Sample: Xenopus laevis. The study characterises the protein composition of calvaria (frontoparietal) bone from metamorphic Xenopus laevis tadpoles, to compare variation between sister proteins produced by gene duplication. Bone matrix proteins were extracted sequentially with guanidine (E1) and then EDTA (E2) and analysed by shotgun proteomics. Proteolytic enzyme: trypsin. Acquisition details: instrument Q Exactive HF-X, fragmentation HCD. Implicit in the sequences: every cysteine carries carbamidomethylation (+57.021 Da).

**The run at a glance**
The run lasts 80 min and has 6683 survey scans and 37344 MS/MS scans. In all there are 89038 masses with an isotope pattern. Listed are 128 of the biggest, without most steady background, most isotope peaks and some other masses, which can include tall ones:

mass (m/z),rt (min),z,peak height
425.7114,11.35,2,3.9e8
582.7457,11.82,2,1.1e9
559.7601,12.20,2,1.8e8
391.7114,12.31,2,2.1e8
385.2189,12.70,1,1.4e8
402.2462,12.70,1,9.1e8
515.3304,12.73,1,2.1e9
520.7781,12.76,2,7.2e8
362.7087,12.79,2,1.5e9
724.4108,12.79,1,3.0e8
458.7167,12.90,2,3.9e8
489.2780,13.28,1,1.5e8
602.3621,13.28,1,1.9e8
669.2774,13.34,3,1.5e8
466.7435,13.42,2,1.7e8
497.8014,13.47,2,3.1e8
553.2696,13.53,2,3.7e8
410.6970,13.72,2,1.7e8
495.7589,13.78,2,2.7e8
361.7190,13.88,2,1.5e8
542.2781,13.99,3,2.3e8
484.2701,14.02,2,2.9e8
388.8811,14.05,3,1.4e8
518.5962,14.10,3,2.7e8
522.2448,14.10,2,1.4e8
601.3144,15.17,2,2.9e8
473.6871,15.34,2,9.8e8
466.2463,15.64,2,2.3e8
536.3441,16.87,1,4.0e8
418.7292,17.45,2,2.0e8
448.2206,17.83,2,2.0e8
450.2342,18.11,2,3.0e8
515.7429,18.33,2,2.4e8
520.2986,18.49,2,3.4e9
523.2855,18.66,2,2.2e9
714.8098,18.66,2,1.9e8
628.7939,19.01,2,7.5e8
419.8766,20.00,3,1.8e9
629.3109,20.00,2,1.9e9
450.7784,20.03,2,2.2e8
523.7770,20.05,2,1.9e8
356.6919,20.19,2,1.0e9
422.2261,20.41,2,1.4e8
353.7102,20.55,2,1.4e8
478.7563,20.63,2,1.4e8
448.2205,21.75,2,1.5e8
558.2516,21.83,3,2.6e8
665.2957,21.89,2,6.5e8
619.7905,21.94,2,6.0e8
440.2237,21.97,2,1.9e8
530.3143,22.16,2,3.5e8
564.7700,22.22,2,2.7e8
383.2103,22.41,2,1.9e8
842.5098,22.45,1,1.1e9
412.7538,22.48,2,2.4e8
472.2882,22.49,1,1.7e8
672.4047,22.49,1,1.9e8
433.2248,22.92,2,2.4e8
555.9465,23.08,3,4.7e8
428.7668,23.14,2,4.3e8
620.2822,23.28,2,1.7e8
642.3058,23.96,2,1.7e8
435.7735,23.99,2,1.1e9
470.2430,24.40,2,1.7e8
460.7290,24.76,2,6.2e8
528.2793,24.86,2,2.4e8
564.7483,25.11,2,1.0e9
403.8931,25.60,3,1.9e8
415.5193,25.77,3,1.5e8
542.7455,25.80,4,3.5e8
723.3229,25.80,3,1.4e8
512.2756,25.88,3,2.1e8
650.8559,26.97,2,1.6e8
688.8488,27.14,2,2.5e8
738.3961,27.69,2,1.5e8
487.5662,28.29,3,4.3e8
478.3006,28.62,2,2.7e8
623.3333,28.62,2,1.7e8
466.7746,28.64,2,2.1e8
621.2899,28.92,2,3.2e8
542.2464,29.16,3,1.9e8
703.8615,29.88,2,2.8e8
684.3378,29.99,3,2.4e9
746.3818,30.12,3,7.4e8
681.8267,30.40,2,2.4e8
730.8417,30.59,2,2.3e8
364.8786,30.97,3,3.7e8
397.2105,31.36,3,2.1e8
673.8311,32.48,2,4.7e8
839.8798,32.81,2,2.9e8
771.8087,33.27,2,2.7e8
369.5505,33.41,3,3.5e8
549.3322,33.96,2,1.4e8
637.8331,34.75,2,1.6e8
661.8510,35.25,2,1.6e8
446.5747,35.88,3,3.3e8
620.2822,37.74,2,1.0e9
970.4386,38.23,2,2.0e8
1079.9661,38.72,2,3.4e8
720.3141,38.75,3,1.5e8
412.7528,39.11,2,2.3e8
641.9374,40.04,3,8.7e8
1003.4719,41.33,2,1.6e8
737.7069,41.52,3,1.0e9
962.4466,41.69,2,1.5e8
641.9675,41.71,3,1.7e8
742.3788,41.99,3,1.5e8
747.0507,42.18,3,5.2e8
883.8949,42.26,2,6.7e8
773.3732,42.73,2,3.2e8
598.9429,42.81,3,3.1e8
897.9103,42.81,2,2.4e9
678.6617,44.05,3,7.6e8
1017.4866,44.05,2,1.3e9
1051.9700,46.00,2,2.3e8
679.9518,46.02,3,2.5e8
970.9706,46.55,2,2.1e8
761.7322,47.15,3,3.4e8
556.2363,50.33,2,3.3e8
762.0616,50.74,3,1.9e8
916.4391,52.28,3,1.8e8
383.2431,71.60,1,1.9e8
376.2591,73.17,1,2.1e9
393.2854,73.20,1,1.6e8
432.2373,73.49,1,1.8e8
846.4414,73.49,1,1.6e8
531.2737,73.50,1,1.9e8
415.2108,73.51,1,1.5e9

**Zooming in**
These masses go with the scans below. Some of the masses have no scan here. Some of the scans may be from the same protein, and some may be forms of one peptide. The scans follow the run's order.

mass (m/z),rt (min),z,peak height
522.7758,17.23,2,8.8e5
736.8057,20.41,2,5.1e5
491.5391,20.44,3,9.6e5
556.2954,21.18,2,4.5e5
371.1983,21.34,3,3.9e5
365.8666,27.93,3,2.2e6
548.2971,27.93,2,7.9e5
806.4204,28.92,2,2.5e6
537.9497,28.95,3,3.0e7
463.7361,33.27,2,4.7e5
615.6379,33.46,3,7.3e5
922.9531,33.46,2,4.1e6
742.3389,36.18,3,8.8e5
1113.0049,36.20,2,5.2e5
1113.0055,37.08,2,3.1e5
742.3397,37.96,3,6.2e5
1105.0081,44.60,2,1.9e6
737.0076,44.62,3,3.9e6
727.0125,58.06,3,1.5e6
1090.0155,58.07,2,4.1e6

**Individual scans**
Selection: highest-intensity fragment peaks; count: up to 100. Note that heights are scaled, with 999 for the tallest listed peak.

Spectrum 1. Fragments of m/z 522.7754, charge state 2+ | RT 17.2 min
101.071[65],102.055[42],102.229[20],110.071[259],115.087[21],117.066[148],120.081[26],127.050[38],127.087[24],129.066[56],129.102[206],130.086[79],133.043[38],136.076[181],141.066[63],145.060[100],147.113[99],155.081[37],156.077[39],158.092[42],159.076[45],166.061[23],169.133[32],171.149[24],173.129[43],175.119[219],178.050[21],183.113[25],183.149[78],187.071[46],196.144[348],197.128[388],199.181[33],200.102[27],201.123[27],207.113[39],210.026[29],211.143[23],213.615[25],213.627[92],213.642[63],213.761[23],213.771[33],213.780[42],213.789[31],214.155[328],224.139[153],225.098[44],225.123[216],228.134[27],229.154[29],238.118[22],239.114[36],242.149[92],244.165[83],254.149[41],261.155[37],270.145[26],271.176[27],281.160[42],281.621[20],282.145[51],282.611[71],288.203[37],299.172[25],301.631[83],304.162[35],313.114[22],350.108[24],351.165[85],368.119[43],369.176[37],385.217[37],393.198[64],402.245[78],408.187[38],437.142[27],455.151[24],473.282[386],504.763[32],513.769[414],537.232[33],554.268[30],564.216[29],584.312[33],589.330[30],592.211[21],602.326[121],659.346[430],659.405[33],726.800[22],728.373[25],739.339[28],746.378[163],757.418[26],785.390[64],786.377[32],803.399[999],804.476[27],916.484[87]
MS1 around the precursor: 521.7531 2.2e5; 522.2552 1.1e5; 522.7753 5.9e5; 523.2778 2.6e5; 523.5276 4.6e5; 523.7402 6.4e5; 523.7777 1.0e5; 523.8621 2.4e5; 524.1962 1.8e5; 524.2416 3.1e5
Assignment: QLGSGEANIR - 99%
Protein: Basement membrane-specific heparan sulfate proteoglycan core protein (hspg2.L, A0A8J1L8G7)
Matched peaks: {"y1": 175.119, "y2": 288.203, "y3": 402.245, "y4": 473.282, "y5": 602.326, "y6": 659.346, "y7": 746.378, "y8": 803.399, "y9": 916.484, "b2": 242.149, "b3": 299.172, "y1-NH3": 158.092, "y3-NH3": 385.217, "y5-H2O": 584.312, "y7-H2O": 728.373, "y8-H2O": 785.390, "y8-NH3": 786.377, "y8-H2O 2+": 393.198, "b2-H2O": 224.139, "b2-NH3": 225.123, "b3-H2O": 281.160, "b3-NH3": 282.145, "b4-NH3": 369.176, "b8-H2O": 739.339, "a1": 101.071, "a2": 214.155, "a3": 271.176, "precursor-H2O 2+": 513.769, "internal GS-CO": 117.066, "internal GS-H2O": 127.050, "internal GS": 145.060, "internal GE-CO": 159.076, "internal GE": 187.071, "internal NI": 228.134, "Imm-E": 102.055}

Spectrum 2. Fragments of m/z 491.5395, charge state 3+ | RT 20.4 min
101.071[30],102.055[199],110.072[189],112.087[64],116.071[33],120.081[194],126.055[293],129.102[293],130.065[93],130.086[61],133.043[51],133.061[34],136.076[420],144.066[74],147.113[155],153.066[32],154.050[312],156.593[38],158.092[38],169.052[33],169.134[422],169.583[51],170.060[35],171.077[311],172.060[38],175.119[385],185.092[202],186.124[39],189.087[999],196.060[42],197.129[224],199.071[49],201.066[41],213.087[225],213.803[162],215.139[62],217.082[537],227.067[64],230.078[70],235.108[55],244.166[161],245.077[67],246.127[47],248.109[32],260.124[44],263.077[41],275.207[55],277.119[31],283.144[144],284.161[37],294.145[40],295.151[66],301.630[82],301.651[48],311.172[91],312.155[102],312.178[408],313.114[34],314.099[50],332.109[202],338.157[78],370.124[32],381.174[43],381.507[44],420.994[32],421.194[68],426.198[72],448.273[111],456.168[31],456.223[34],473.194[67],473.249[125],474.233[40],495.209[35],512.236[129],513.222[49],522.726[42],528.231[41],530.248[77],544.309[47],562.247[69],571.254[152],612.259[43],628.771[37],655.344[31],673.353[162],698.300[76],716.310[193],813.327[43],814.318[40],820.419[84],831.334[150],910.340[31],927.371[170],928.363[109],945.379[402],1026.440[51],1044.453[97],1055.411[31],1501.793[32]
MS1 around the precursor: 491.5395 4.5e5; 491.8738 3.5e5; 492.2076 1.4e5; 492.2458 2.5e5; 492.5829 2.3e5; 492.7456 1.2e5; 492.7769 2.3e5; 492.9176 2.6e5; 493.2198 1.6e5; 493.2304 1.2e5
Assignment: SEDPVNDGEW(diox)HR - 90%
Protein: Basement membrane-specific heparan sulfate proteoglycan core protein (hspg2.L, A0A8J1L8G7)
Matched peaks: {"y1": 175.119, "y2": 312.178, "y2 2+": 156.593, "y3": 530.248, "y5": 716.310, "y6": 831.334, "y7": 945.379, "y7 2+": 473.194, "y8": 1044.453, "y8 2+": 522.726, "y9 2+": 571.254, "y9 3+": 381.174, "y10 2+": 628.771, "b2": 217.082, "b3": 332.109, "b5": 528.231, "b8": 814.318, "y1-NH3": 158.092, "y2-NH3": 295.151, "y3-H2O": 512.236, "y3-NH3": 513.222, "y5-H2O": 698.300, "y6-H2O": 813.327, "y7-H2O": 927.371, "y7-NH3": 928.363, "y8-H2O": 1026.440, "y9-H2O 2+": 562.247, "b2-H2O": 199.071, "b3-H2O": 314.099, "a2": 189.087, "internal PV-CO": 169.134, "internal DP-CO": 185.092, "internal PV": 197.129, "internal DP": 213.087, "internal ED-H2O": 227.067, "internal ND": 230.078, "internal ED": 245.077, "internal PVN": 311.172, "internal DPV": 312.155, "internal DPVN": 426.198, "internal PVNDGE": 612.259, "Imm-E": 102.055, "Imm-H": 110.072, "Imm-R-NH3": 112.087, "y9 3+ M+1": 381.507}

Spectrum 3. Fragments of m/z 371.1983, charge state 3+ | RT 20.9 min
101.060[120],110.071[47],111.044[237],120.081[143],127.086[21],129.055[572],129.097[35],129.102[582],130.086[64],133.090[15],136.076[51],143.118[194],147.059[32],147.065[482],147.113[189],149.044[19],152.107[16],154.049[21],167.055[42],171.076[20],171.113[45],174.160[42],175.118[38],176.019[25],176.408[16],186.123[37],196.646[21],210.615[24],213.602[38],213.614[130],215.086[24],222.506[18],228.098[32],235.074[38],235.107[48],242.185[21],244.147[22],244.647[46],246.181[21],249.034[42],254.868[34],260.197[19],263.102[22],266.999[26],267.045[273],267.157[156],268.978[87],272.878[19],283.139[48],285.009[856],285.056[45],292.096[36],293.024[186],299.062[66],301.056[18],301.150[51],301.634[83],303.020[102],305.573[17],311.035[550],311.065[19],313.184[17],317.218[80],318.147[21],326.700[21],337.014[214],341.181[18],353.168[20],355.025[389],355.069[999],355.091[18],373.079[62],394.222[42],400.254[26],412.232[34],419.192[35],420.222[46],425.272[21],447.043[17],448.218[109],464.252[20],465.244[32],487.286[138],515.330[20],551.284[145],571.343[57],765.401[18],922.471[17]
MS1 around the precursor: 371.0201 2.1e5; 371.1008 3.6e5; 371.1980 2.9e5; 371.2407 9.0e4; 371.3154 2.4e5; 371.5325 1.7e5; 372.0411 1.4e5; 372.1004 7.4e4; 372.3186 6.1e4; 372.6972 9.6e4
Assignment: GKDFISM(ox)GLK - 90%
Protein: Basement membrane-specific heparan sulfate proteoglycan core protein (hspg2.L, A0A8J1L8G7)
Matched peaks: {"y1": 147.113, "y2": 260.197, "y3": 317.218, "y4": 464.252, "y5": 551.284, "b2": 186.123, "b3": 301.150, "b4": 448.218, "y1-H2O": 129.102, "y1-NH3": 130.086, "y2-H2O": 242.185, "y4-CH4SO": 400.254, "y5-CH4SO": 487.286, "b3-H2O": 283.139, "a4": 420.222, "Imm-F": 120.081}

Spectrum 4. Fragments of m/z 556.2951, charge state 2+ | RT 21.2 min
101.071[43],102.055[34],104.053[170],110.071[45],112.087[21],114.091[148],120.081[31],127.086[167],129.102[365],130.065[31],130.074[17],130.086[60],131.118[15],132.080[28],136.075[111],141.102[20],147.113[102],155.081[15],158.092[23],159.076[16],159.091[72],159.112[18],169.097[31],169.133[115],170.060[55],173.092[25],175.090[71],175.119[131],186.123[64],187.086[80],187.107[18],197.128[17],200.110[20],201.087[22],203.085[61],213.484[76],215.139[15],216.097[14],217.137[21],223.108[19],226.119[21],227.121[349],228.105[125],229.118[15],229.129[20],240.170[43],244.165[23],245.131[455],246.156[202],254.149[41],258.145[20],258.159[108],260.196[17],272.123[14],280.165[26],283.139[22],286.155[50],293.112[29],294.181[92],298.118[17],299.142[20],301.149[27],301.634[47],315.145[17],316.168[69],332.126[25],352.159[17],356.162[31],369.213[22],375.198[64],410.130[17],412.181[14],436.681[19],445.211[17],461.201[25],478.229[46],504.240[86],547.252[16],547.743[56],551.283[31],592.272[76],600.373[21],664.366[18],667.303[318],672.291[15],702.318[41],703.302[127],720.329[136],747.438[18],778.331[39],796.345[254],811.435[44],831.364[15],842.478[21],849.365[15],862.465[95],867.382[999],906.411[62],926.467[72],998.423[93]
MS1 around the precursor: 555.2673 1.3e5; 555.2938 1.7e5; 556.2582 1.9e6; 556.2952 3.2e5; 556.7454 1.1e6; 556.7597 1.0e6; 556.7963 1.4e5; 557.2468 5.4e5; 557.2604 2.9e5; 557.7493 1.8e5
Same neutral mass as scan 3, at another charge and at about the same time. Shared peaks include that scan's b2, b3, y1, y2 and y5.
Assignment: GKDFISM(ox)GLK - 90%
Protein: Basement membrane-specific heparan sulfate proteoglycan core protein (hspg2.L, A0A8J1L8G7)
Matched peaks: {"y1": 147.113, "y2": 260.196, "y5": 551.283, "y6": 664.366, "y7": 811.435, "y8": 926.467, "b2": 186.123, "b3": 301.149, "y1-H2O": 129.102, "y1-NH3": 130.086, "y6-CH4SO": 600.373, "y7-CH4SO": 747.438, "y8-CH4SO": 862.465, "b2-NH3": 169.097, "b3-H2O": 283.139, "Imm-M": 104.053, "Imm-F": 120.081}

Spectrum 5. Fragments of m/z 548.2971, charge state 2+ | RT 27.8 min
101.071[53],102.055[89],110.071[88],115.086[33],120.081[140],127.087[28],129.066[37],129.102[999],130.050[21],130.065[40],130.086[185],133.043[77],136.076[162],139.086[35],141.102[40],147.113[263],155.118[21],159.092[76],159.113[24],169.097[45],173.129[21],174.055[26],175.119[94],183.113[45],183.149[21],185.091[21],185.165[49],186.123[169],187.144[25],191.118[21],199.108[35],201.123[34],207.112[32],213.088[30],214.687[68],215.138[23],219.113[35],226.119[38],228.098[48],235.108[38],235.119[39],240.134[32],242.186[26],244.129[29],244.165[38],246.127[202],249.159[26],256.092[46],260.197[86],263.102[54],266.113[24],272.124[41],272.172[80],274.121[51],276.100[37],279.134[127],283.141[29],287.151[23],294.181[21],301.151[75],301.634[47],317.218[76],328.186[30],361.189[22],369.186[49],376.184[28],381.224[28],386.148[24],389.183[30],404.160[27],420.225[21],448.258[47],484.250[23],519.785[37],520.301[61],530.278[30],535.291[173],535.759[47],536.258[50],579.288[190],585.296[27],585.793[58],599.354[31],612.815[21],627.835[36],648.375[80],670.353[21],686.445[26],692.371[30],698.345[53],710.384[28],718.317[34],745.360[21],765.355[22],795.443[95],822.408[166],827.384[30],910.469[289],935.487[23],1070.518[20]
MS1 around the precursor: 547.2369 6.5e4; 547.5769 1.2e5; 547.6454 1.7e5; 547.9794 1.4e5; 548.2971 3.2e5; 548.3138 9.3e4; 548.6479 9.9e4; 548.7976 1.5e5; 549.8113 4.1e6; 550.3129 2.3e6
Relative to scan 3, the neutral mass is about 15.99 Da lighter. The peaks in common include that scan's b2, b3, y1, y2 and y3. Moved by the same mass: scan 3's y4 to 448.258, y5 to 535.291.
Assignment: GKDFISMGLK - 99%
Protein: Basement membrane-specific heparan sulfate proteoglycan core protein (hspg2.L, A0A8J1L8G7)
Matched peaks: {"y1": 147.113, "y2": 260.197, "y3": 317.218, "y4": 448.258, "y5": 535.291, "y6": 648.375, "y7": 795.443, "y8": 910.469, "y9 2+": 519.785, "b2": 186.123, "b3": 301.151, "y1-H2O": 129.102, "y1-NH3": 130.086, "y2-H2O": 242.186, "b2-NH3": 169.097, "b3-H2O": 283.141, "internal SMG": 276.100, "internal DFI": 376.184, "internal ISMG": 389.183, "Imm-F": 120.081}

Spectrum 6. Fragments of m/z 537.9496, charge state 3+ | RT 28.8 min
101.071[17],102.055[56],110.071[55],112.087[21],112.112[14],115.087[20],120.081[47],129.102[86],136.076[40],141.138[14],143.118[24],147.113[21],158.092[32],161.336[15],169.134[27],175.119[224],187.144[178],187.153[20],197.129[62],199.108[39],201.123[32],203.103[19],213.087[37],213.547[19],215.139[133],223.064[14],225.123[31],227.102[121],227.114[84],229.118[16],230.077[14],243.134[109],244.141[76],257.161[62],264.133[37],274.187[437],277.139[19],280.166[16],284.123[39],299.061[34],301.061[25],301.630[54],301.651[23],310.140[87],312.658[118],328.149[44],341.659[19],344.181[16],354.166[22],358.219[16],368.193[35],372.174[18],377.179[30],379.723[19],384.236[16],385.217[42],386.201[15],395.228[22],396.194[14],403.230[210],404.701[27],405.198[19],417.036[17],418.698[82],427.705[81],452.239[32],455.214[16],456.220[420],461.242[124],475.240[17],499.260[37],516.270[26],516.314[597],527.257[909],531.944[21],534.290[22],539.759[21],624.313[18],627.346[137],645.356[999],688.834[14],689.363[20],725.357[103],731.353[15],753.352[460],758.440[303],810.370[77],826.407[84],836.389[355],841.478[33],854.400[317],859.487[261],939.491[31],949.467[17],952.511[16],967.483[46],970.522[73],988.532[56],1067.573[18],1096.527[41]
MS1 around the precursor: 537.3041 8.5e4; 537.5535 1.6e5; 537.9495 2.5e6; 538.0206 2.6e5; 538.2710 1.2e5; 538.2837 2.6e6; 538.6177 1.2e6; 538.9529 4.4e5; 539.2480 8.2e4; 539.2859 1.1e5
Assignment: SRPDAPETIELEVR - 99%
Protein: Basement membrane-specific heparan sulfate proteoglycan core protein (hspg2.L, A0A8J1L8G7)
Matched peaks: {"y1": 175.119, "y2": 274.187, "y3": 403.230, "y4": 516.314, "y5": 645.356, "y6": 758.440, "y6 2+": 379.723, "y7": 859.487, "y8": 988.532, "b2": 244.141, "b4": 456.220, "b5": 527.257, "b5 2+": 264.133, "b6": 624.313, "b6 2+": 312.658, "b7": 753.352, "b7 2+": 377.179, "b8": 854.400, "b8 2+": 427.705, "b9": 967.483, "b10": 1096.527, "y1-NH3": 158.092, "y2-NH3": 257.161, "y3-H2O": 385.217, "y3-NH3": 386.201, "y5-H2O": 627.346, "y7-H2O": 841.478, "y8-H2O": 970.522, "y9-H2O": 1067.573, "y9-H2O 2+": 534.290, "b2-NH3": 227.114, "b8-H2O": 836.389, "b8-H2O 2+": 418.698, "b9-H2O": 949.467, "b9-H2O 2+": 475.240, "b10-H2O 2+": 539.759, "a5": 499.260, "a7": 725.357, "a8": 826.407, "a9": 939.491, "precursor-H2O 3+": 531.944, "internal TI-CO": 187.144, "internal TI-H2O": 197.129, "internal PE-CO": 199.108, "internal EV-CO": 201.123, "internal PD": 213.087, "internal TI": 215.139, "internal IE-H2O": 225.123, "internal PE": 227.102, "internal EV": 229.118, "internal IE": 243.134, "internal PDA": 284.123, "internal PET-H2O": 310.140, "internal PET": 328.149, "internal ETI": 344.181, "internal ELE-H2O": 354.166, "internal ELE": 372.174, "Imm-E": 102.055, "Imm-R-NH3": 112.087}

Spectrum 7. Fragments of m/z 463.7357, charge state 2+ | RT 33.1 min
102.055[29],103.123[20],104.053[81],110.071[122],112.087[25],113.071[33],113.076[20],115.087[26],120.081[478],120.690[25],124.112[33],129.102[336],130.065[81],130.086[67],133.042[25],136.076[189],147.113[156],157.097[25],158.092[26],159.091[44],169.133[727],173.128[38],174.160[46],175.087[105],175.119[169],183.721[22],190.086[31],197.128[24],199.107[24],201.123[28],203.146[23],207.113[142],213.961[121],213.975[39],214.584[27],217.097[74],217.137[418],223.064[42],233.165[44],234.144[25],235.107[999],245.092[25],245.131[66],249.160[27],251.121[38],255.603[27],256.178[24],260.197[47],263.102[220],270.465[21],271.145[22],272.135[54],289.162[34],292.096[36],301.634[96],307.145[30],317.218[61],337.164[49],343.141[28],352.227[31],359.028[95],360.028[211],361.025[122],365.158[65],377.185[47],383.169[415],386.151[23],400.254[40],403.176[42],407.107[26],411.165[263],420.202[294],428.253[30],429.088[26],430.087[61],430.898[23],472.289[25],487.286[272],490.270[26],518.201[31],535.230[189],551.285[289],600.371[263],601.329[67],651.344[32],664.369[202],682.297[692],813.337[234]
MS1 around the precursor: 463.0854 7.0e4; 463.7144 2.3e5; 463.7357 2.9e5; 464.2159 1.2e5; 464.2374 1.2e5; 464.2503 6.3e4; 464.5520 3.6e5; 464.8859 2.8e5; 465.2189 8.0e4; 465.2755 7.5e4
Against scan 3, the neutral mass is about 185.12 Da lighter. Recurring here: that scan's y1, y2, y3 and y5. Moved by the same mass: that scan's b4 to 263.102 (b2 here).
Assignment: DFISM(ox)GLK - 70%
Protein: Basement membrane-specific heparan sulfate proteoglycan core protein (hspg2.L, A0A8J1L8G7), if the peptide is right
Matched peaks: {"y1": 147.113, "y2": 260.197, "y3": 317.218, "y5": 551.285, "y6": 664.369, "b2": 263.102, "y1-H2O": 129.102, "y1-NH3": 130.086, "y4-CH4SO": 400.254, "y5-CH4SO": 487.286, "y6-CH4SO": 600.371, "b2-H2O": 245.092, "a2": 235.107, "internal SM(ox)G": 292.096, "Imm-M": 104.053, "Imm-F": 120.081}

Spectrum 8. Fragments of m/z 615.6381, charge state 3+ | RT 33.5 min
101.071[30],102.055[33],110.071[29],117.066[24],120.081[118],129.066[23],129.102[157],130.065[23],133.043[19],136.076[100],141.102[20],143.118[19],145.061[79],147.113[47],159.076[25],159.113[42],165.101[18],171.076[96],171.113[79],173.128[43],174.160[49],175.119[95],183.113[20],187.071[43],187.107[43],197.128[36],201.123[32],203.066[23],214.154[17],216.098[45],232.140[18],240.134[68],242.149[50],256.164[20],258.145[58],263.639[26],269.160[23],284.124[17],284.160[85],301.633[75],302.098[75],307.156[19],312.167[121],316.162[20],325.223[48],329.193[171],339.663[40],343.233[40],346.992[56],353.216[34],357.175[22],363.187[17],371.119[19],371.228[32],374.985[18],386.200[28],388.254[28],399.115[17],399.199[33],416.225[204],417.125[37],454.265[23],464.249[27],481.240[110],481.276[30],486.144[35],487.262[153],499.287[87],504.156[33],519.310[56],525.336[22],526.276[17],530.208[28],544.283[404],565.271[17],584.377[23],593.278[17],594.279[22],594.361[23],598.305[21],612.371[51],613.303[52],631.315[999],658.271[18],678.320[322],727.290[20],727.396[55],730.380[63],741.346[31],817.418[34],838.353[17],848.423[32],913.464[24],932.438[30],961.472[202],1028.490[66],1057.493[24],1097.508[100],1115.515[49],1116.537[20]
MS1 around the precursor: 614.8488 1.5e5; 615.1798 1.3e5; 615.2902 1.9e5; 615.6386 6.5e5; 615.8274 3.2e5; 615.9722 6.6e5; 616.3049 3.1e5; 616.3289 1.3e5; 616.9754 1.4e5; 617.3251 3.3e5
Assignment: LGSIQIDGEDSVSGASPGR - 99%
Protein: Basement membrane-specific heparan sulfate proteoglycan core protein (hspg2.L, A0A8J1L8G7)
Matched peaks: {"y1": 175.119, "y2": 232.140, "y3": 329.193, "y3 2+": 165.101, "y4": 416.225, "y5": 487.262, "y6": 544.283, "y7": 631.315, "y7 2+": 316.162, "y8": 730.380, "y9": 817.418, "y10": 932.438, "b2": 171.113, "b3": 258.145, "b4": 371.228, "b5": 499.287, "b6": 612.371, "b7": 727.396, "b9": 913.464, "b10": 1028.490, "b11": 1115.515, "y3-NH3": 312.167, "y4-NH3": 399.199, "y6-H2O": 526.276, "y6-H2O 2+": 263.639, "y7-H2O": 613.303, "y7-H2O 2+": 307.156, "b3-H2O": 240.134, "b4-H2O": 353.216, "b5-H2O": 481.276, "b6-H2O": 594.361, "b11-H2O": 1097.508, "a2": 143.118, "a4": 343.233, "a6": 584.377, "internal GS-CO": 117.066, "internal GA": 129.066, "internal GS": 145.061, "internal AS": 159.076, "internal SV-CO": 159.113, "internal SI-CO": 173.128, "internal SI-H2O": 183.113, "internal GE": 187.071, "internal SV": 187.107, "internal SI": 201.123, "internal DS": 203.066, "internal IQ-CO": 214.154, "internal SGA": 216.098, "internal IQ": 242.149, "internal DGE": 302.098, "internal QID": 357.175, "internal GSIQ": 386.200, "internal DGED": 417.125, "Imm-Q": 101.071, "Imm-E": 102.055}

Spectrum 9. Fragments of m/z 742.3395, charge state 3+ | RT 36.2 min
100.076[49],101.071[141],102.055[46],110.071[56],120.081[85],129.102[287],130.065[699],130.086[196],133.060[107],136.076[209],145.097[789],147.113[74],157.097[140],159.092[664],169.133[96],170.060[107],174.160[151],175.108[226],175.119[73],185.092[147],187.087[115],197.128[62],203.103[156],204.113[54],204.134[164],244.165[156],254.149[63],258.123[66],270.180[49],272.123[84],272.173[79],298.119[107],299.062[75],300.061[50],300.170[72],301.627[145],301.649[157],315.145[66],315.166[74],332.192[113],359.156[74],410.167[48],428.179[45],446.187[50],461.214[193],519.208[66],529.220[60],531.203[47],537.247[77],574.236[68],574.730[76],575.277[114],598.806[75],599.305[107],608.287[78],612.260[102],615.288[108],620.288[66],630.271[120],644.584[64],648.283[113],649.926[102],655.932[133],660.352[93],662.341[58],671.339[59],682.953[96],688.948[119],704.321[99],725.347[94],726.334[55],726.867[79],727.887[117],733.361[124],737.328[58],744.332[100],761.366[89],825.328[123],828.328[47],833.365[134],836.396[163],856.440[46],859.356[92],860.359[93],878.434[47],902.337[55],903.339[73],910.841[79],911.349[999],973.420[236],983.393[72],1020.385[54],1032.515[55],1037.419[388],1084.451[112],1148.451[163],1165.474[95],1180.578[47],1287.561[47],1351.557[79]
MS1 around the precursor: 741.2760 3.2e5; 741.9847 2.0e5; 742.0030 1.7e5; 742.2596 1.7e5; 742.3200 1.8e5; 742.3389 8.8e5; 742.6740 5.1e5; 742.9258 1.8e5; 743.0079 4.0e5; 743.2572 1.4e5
Assignment: TTSSDGVILWQGM(ox)EENEQGK - 99%
Protein: Basement membrane-specific heparan sulfate proteoglycan core protein (hspg2.L, A0A8J1L8G7)
Matched peaks: {"y1": 147.113, "y2": 204.134, "y3": 332.192, "y5": 575.277, "y6": 704.321, "y7": 833.365, "y9": 1037.419, "y9 2+": 519.208, "y10": 1165.474, "y11": 1351.557, "b2": 203.103, "b7": 648.283, "b8": 761.366, "y1-H2O": 129.102, "y1-NH3": 130.086, "y3-NH3": 315.166, "y9-CH4SO": 973.420, "y9-NH3": 1020.385, "y10-NH3": 1148.451, "y10-H2O 2+": 574.236, "y10-NH3 2+": 574.730, "y11-CH4SO": 1287.561, "b2-H2O": 185.092, "b3-H2O": 272.123, "b4-H2O": 359.156, "b6-H2O": 531.203, "b7-H2O": 630.271, "b9-H2O": 856.440, "a2": 175.108, "a7": 620.288, "internal GVI": 270.180, "Imm-Q": 101.071, "Imm-E": 102.055, "Imm-W": 159.092}

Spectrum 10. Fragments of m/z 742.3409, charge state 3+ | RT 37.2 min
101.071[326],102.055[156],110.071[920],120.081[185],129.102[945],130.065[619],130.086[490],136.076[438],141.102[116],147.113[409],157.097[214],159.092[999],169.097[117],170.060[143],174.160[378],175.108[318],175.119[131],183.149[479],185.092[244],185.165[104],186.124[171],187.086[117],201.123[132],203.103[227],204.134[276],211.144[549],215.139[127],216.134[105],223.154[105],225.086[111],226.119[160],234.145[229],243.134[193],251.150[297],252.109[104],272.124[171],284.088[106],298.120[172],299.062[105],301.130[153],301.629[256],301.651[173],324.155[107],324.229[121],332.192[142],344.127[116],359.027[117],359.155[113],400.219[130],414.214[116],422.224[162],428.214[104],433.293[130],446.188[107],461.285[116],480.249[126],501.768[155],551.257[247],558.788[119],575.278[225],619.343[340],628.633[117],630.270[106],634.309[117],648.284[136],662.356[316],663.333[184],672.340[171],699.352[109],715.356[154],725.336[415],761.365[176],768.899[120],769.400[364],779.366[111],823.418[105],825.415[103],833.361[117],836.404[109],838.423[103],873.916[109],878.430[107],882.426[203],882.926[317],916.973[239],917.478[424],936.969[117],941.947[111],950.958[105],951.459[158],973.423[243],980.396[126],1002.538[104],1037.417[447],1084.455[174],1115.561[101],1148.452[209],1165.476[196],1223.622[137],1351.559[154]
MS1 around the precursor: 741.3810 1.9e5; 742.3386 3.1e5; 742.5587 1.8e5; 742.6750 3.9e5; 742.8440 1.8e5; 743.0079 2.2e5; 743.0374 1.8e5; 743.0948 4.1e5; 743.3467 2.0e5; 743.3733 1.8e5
The same precursor as scan 9. The peaks in common include scan 9's y1, y2, y3, y5, y7, y9, y10 and y11.
Assignment: TTSSDGVILWQGM(ox)EENEQGK - 99%
Protein: Basement membrane-specific heparan sulfate proteoglycan core protein (hspg2.L, A0A8J1L8G7)
Matched peaks: {"y1": 147.113, "y2": 204.134, "y3": 332.192, "y5": 575.278, "y7": 833.361, "y8": 980.396, "y9": 1037.417, "y10": 1165.476, "y11": 1351.559, "b2": 203.103, "b7": 648.284, "b8": 761.365, "y1-H2O": 129.102, "y1-NH3": 130.086, "y2-H2O": 186.124, "y9-CH4SO": 973.423, "y10-NH3": 1148.452, "b2-H2O": 185.092, "b3-H2O": 272.124, "b4-H2O": 359.155, "b7-H2O": 630.270, "a2": 175.108, "Imm-Q": 101.071, "Imm-E": 102.055, "Imm-W": 159.092}

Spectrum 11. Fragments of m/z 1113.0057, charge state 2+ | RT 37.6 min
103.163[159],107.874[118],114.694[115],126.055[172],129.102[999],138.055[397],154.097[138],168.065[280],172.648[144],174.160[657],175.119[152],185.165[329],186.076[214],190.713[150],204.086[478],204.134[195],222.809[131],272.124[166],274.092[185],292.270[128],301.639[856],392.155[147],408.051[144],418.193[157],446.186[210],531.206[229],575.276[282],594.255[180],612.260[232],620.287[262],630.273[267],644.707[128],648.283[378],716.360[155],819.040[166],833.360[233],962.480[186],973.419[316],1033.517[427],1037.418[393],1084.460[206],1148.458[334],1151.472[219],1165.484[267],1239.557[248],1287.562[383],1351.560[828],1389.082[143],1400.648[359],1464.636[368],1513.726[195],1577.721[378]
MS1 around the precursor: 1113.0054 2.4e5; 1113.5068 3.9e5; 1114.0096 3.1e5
Same neutral mass as scan 9, in a different charge state. The peaks in common include scan 9's b7, y2, y5, y7, y9, y10 and y11.
Assignment: TTSSDGVILWQGM(ox)EENEQGK - 90%
Protein: Basement membrane-specific heparan sulfate proteoglycan core protein (hspg2.L, A0A8J1L8G7)
Matched peaks: {"y2": 204.134, "y5": 575.276, "y7": 833.360, "y9": 1037.418, "y10": 1165.484, "y11": 1351.560, "y12": 1464.636, "y13": 1577.721, "b7": 648.283, "y1-H2O": 129.102, "y9-CH4SO": 973.419, "y10-NH3": 1148.458, "y11-CH4SO": 1287.562, "y12-CH4SO": 1400.648, "y13-CH4SO": 1513.726, "b3-H2O": 272.124, "b6-H2O": 531.206, "b7-H2O": 630.273, "a7": 620.287}

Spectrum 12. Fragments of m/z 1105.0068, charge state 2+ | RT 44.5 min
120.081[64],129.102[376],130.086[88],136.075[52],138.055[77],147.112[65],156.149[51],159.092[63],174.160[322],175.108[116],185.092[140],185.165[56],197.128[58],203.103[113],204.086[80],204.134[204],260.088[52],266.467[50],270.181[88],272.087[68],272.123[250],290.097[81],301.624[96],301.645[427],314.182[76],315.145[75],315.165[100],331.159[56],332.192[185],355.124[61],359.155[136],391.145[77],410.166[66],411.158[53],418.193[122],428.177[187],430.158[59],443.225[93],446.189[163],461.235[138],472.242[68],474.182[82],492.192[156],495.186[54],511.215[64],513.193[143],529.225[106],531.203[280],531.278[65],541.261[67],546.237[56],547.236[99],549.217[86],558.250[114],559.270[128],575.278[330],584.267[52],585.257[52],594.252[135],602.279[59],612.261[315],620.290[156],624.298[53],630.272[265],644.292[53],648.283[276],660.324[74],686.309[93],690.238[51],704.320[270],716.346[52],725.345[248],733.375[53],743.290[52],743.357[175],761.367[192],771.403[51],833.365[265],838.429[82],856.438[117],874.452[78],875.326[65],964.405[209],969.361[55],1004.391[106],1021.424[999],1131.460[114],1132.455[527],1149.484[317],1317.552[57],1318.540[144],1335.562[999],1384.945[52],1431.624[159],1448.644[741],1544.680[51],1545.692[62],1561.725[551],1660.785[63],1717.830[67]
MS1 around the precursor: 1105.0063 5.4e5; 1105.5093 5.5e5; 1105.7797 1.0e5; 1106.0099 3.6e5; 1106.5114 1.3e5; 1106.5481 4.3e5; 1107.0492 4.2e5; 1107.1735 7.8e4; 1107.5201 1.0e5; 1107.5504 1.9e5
Relative to scan 9, this peptide measures about 16.00 Da lighter. Recurring here: scan 9's b7, b8, y1, y2, y3, y5, y6 and y7. Moved by the same mass: that scan's y9 to 1021.424, y10 to 1149.484, y11 to 1335.562.
Assignment: TTSSDGVILWQGMEENEQGK - 99%
Protein: Basement membrane-specific heparan sulfate proteoglycan core protein (hspg2.L, A0A8J1L8G7)
Matched peaks: {"y1": 147.112, "y2": 204.134, "y3": 332.192, "y4": 461.235, "y5": 575.278, "y6": 704.320, "y7": 833.365, "y8": 964.405, "y9": 1021.424, "y10": 1149.484, "y11": 1335.562, "y12": 1448.644, "y13": 1561.725, "y14": 1660.785, "y15": 1717.830, "b2": 203.103, "b5": 492.192, "b6": 549.217, "b7": 648.283, "b8": 761.367, "b9": 874.452, "y1-H2O": 129.102, "y1-NH3": 130.086, "y3-H2O": 314.182, "y3-NH3": 315.165, "y4-H2O": 443.225, "y5-NH3": 558.250, "y6-H2O": 686.309, "y9-NH3": 1004.391, "y10-NH3": 1132.455, "y11-H2O": 1317.552, "y11-NH3": 1318.540, "y12-NH3": 1431.624, "b2-H2O": 185.092, "b3-H2O": 272.123, "b4-H2O": 359.155, "b5-H2O": 474.182, "b6-H2O": 531.203, "b7-H2O": 630.272, "b8-H2O": 743.357, "b9-H2O": 856.438, "a2": 175.108, "a7": 620.290, "a8": 733.375, "internal SDG": 260.088, "internal GVI": 270.181, "internal SSD-H2O": 272.087, "internal SSD": 290.097, "internal WQ": 315.145, "internal TSSD": 391.145, "Imm-W": 159.092}

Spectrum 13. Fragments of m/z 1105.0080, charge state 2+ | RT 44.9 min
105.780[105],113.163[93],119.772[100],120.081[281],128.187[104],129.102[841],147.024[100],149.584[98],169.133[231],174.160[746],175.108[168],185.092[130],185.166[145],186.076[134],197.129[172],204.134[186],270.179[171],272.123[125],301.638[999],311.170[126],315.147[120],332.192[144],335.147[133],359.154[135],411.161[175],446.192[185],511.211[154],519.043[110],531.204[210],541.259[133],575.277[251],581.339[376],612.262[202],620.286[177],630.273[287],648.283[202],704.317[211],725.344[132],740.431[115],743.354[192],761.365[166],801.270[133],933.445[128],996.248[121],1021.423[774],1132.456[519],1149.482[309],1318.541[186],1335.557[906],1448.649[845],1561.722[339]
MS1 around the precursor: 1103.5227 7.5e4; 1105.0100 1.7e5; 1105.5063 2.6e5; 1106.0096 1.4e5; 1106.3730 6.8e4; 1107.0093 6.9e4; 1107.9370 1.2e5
The same precursor as scan 12 and at about the same time. Recurring here: scan 12's y3, y5, y6, y9, y10, y11, y12 and y13.
Assignment: TTSSDGVILWQGMEENEQGK - 90%
Protein: Basement membrane-specific heparan sulfate proteoglycan core protein (hspg2.L, A0A8J1L8G7)
Matched peaks: {"y2": 204.134, "y3": 332.192, "y5": 575.277, "y6": 704.317, "y9": 1021.423, "y10": 1149.482, "y11": 1335.557, "y12": 1448.649, "y13": 1561.722, "b7": 648.283, "b8": 761.365, "y1-H2O": 129.102, "y10-NH3": 1132.456, "y11-NH3": 1318.541, "b2-H2O": 185.092, "b3-H2O": 272.123, "b4-H2O": 359.154, "b6-H2O": 531.204, "b7-H2O": 630.273, "b8-H2O": 743.354, "a2": 175.108, "a7": 620.286, "internal GVI": 270.179, "internal WQ": 315.147}

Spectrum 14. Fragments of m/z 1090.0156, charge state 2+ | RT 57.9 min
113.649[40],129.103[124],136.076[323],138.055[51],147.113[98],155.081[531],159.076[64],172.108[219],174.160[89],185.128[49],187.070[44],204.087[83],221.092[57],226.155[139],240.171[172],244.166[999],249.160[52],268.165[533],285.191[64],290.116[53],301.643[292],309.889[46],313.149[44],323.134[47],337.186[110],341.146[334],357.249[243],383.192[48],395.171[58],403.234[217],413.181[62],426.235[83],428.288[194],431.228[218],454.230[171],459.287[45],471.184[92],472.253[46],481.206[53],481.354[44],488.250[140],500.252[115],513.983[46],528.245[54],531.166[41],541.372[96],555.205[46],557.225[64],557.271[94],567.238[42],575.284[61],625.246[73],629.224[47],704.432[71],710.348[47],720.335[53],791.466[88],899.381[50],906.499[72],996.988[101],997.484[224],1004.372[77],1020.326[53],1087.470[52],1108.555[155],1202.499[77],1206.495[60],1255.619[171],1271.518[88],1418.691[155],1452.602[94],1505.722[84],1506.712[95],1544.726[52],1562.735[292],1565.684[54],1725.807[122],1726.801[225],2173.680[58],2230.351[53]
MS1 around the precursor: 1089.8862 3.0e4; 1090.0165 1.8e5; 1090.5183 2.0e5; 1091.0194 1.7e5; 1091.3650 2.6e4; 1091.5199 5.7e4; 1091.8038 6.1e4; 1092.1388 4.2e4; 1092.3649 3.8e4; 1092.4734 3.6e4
Assignment: DAPGLYGSYFSDDSYIALPK - 99%
Protein: Basement membrane-specific heparan sulfate proteoglycan core protein (hspg2.L, A0A8J1L8G7)
Matched peaks: {"y1": 147.113, "y2": 244.166, "y3": 357.249, "y4": 428.288, "y5": 541.372, "y6": 704.432, "y7": 791.466, "y8": 906.499, "y10": 1108.555, "y11": 1255.619, "y12": 1418.691, "y13": 1505.722, "y14": 1562.735, "y15": 1725.807, "y18 2+": 996.988, "b2": 187.070, "b4": 341.146, "b5": 454.230, "y1-H2O": 129.103, "y2-H2O": 226.155, "y14-H2O": 1544.726, "b4-H2O": 323.134, "a2": 159.076, "a4": 313.149, "a5": 426.235, "internal PG": 155.081, "internal IA": 185.128, "internal YG": 221.092, "internal PGL": 268.165, "internal PGLY": 431.228, "internal PGLYG": 488.250, "internal PGLYGS": 575.284, "Imm-Y": 136.076, "y18 2+ M+1": 997.484, "y15 M+1": 1726.801}

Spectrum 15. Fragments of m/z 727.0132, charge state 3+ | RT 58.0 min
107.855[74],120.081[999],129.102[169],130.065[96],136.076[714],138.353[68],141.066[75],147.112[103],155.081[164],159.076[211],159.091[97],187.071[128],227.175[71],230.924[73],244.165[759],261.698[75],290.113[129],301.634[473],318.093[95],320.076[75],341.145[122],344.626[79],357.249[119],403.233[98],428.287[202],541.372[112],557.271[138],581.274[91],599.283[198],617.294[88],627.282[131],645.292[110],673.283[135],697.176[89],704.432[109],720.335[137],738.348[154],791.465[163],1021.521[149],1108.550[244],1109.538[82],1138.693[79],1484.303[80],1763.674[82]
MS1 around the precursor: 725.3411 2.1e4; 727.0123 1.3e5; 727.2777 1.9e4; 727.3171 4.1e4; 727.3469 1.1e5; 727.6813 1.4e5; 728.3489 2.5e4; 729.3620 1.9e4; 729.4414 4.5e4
The same neutral mass as scan 14, at another charge and at about the same time. Shared peaks include scan 14's y1, y2, y3, y4, y5, y6, y7 and y10.
Assignment: DAPGLYGSYFSDDSYIALPK - 99%
Protein: Basement membrane-specific heparan sulfate proteoglycan core protein (hspg2.L, A0A8J1L8G7)
Matched peaks: {"y1": 147.112, "y2": 244.165, "y3": 357.249, "y4": 428.287, "y5": 541.372, "y6": 704.432, "y7": 791.465, "y9": 1021.521, "y10": 1108.550, "b2": 187.071, "b4": 341.145, "b6": 617.294, "y1-H2O": 129.102, "b6-H2O": 599.283, "a2": 159.076, "internal PG": 155.081, "internal SDD": 318.093, "Imm-F": 120.081, "Imm-Y": 136.076}

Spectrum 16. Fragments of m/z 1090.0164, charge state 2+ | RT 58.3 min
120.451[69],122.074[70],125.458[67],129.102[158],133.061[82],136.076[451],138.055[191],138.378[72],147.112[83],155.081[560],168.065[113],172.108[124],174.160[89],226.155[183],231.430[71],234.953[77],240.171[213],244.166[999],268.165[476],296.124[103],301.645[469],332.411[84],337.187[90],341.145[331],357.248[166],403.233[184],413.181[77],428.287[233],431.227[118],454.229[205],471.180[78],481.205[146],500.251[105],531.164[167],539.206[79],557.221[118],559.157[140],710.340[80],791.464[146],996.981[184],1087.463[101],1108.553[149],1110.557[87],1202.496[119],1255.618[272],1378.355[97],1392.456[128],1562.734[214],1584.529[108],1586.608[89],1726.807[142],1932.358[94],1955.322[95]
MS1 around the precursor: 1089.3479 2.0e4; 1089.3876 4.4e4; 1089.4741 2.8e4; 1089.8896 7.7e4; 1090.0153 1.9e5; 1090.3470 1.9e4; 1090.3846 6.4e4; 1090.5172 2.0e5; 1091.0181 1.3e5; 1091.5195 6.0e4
Same neutral mass as scan 15, at another charge and at about the same time. The peaks in common include scan 15's b4, y1, y2, y3, y4, y7 and y10.
Assignment: DAPGLYGSYFSDDSYIALPK - 99%
Protein: Basement membrane-specific heparan sulfate proteoglycan core protein (hspg2.L, A0A8J1L8G7)
Matched peaks: {"y1": 147.112, "y2": 244.166, "y3": 357.248, "y4": 428.287, "y7": 791.464, "y10": 1108.553, "y11": 1255.618, "y14": 1562.734, "y18 2+": 996.981, "b4": 341.145, "b5": 454.229, "y1-H2O": 129.102, "y2-H2O": 226.155, "internal PGL": 268.165, "internal PGLY": 431.227, "Imm-Y": 136.076}

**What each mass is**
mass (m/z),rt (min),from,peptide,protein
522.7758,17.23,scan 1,QLGSGEANIR,hspg2.L
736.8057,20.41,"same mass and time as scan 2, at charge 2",SEDPVNDGEW(diox)HR,hspg2.L
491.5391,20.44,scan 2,SEDPVNDGEW(diox)HR,hspg2.L
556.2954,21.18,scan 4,GKDFISM(ox)GLK,hspg2.L
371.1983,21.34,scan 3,GKDFISM(ox)GLK,hspg2.L
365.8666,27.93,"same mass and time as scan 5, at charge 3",GKDFISMGLK,hspg2.L
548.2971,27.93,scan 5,GKDFISMGLK,hspg2.L
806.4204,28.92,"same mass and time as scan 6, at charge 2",SRPDAPETIELEVR,hspg2.L
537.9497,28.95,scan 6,SRPDAPETIELEVR,hspg2.L
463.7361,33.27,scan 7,DFISM(ox)GLK (uncertain),"hspg2.L, if the peptide is right"
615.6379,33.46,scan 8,LGSIQIDGEDSVSGASPGR,hspg2.L
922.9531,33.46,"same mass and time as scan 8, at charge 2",LGSIQIDGEDSVSGASPGR,hspg2.L
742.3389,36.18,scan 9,TTSSDGVILWQGM(ox)EENEQGK,hspg2.L
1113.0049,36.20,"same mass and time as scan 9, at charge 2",TTSSDGVILWQGM(ox)EENEQGK,hspg2.L
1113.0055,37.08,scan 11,TTSSDGVILWQGM(ox)EENEQGK,hspg2.L
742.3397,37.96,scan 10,TTSSDGVILWQGM(ox)EENEQGK,hspg2.L
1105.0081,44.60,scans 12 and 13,TTSSDGVILWQGMEENEQGK,hspg2.L
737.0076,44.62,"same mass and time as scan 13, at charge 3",TTSSDGVILWQGMEENEQGK,hspg2.L
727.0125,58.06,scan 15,DAPGLYGSYFSDDSYIALPK,hspg2.L
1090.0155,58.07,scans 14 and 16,DAPGLYGSYFSDDSYIALPK,hspg2.L

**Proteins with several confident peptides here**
- Scans 1, 2, 3, 4, 5, 6, 8, 9, 10, 11, 12, 13, 14, 15 and 16: 7 peptides of Basement membrane-specific heparan sulfate proteoglycan core protein (hspg2.L, A0A8J1L8G7). These scans cover residues 4320-4339, 4345-4388, 4397-4418 and 4427-4445 of its 4514 residues. Scan 7 may belong here too.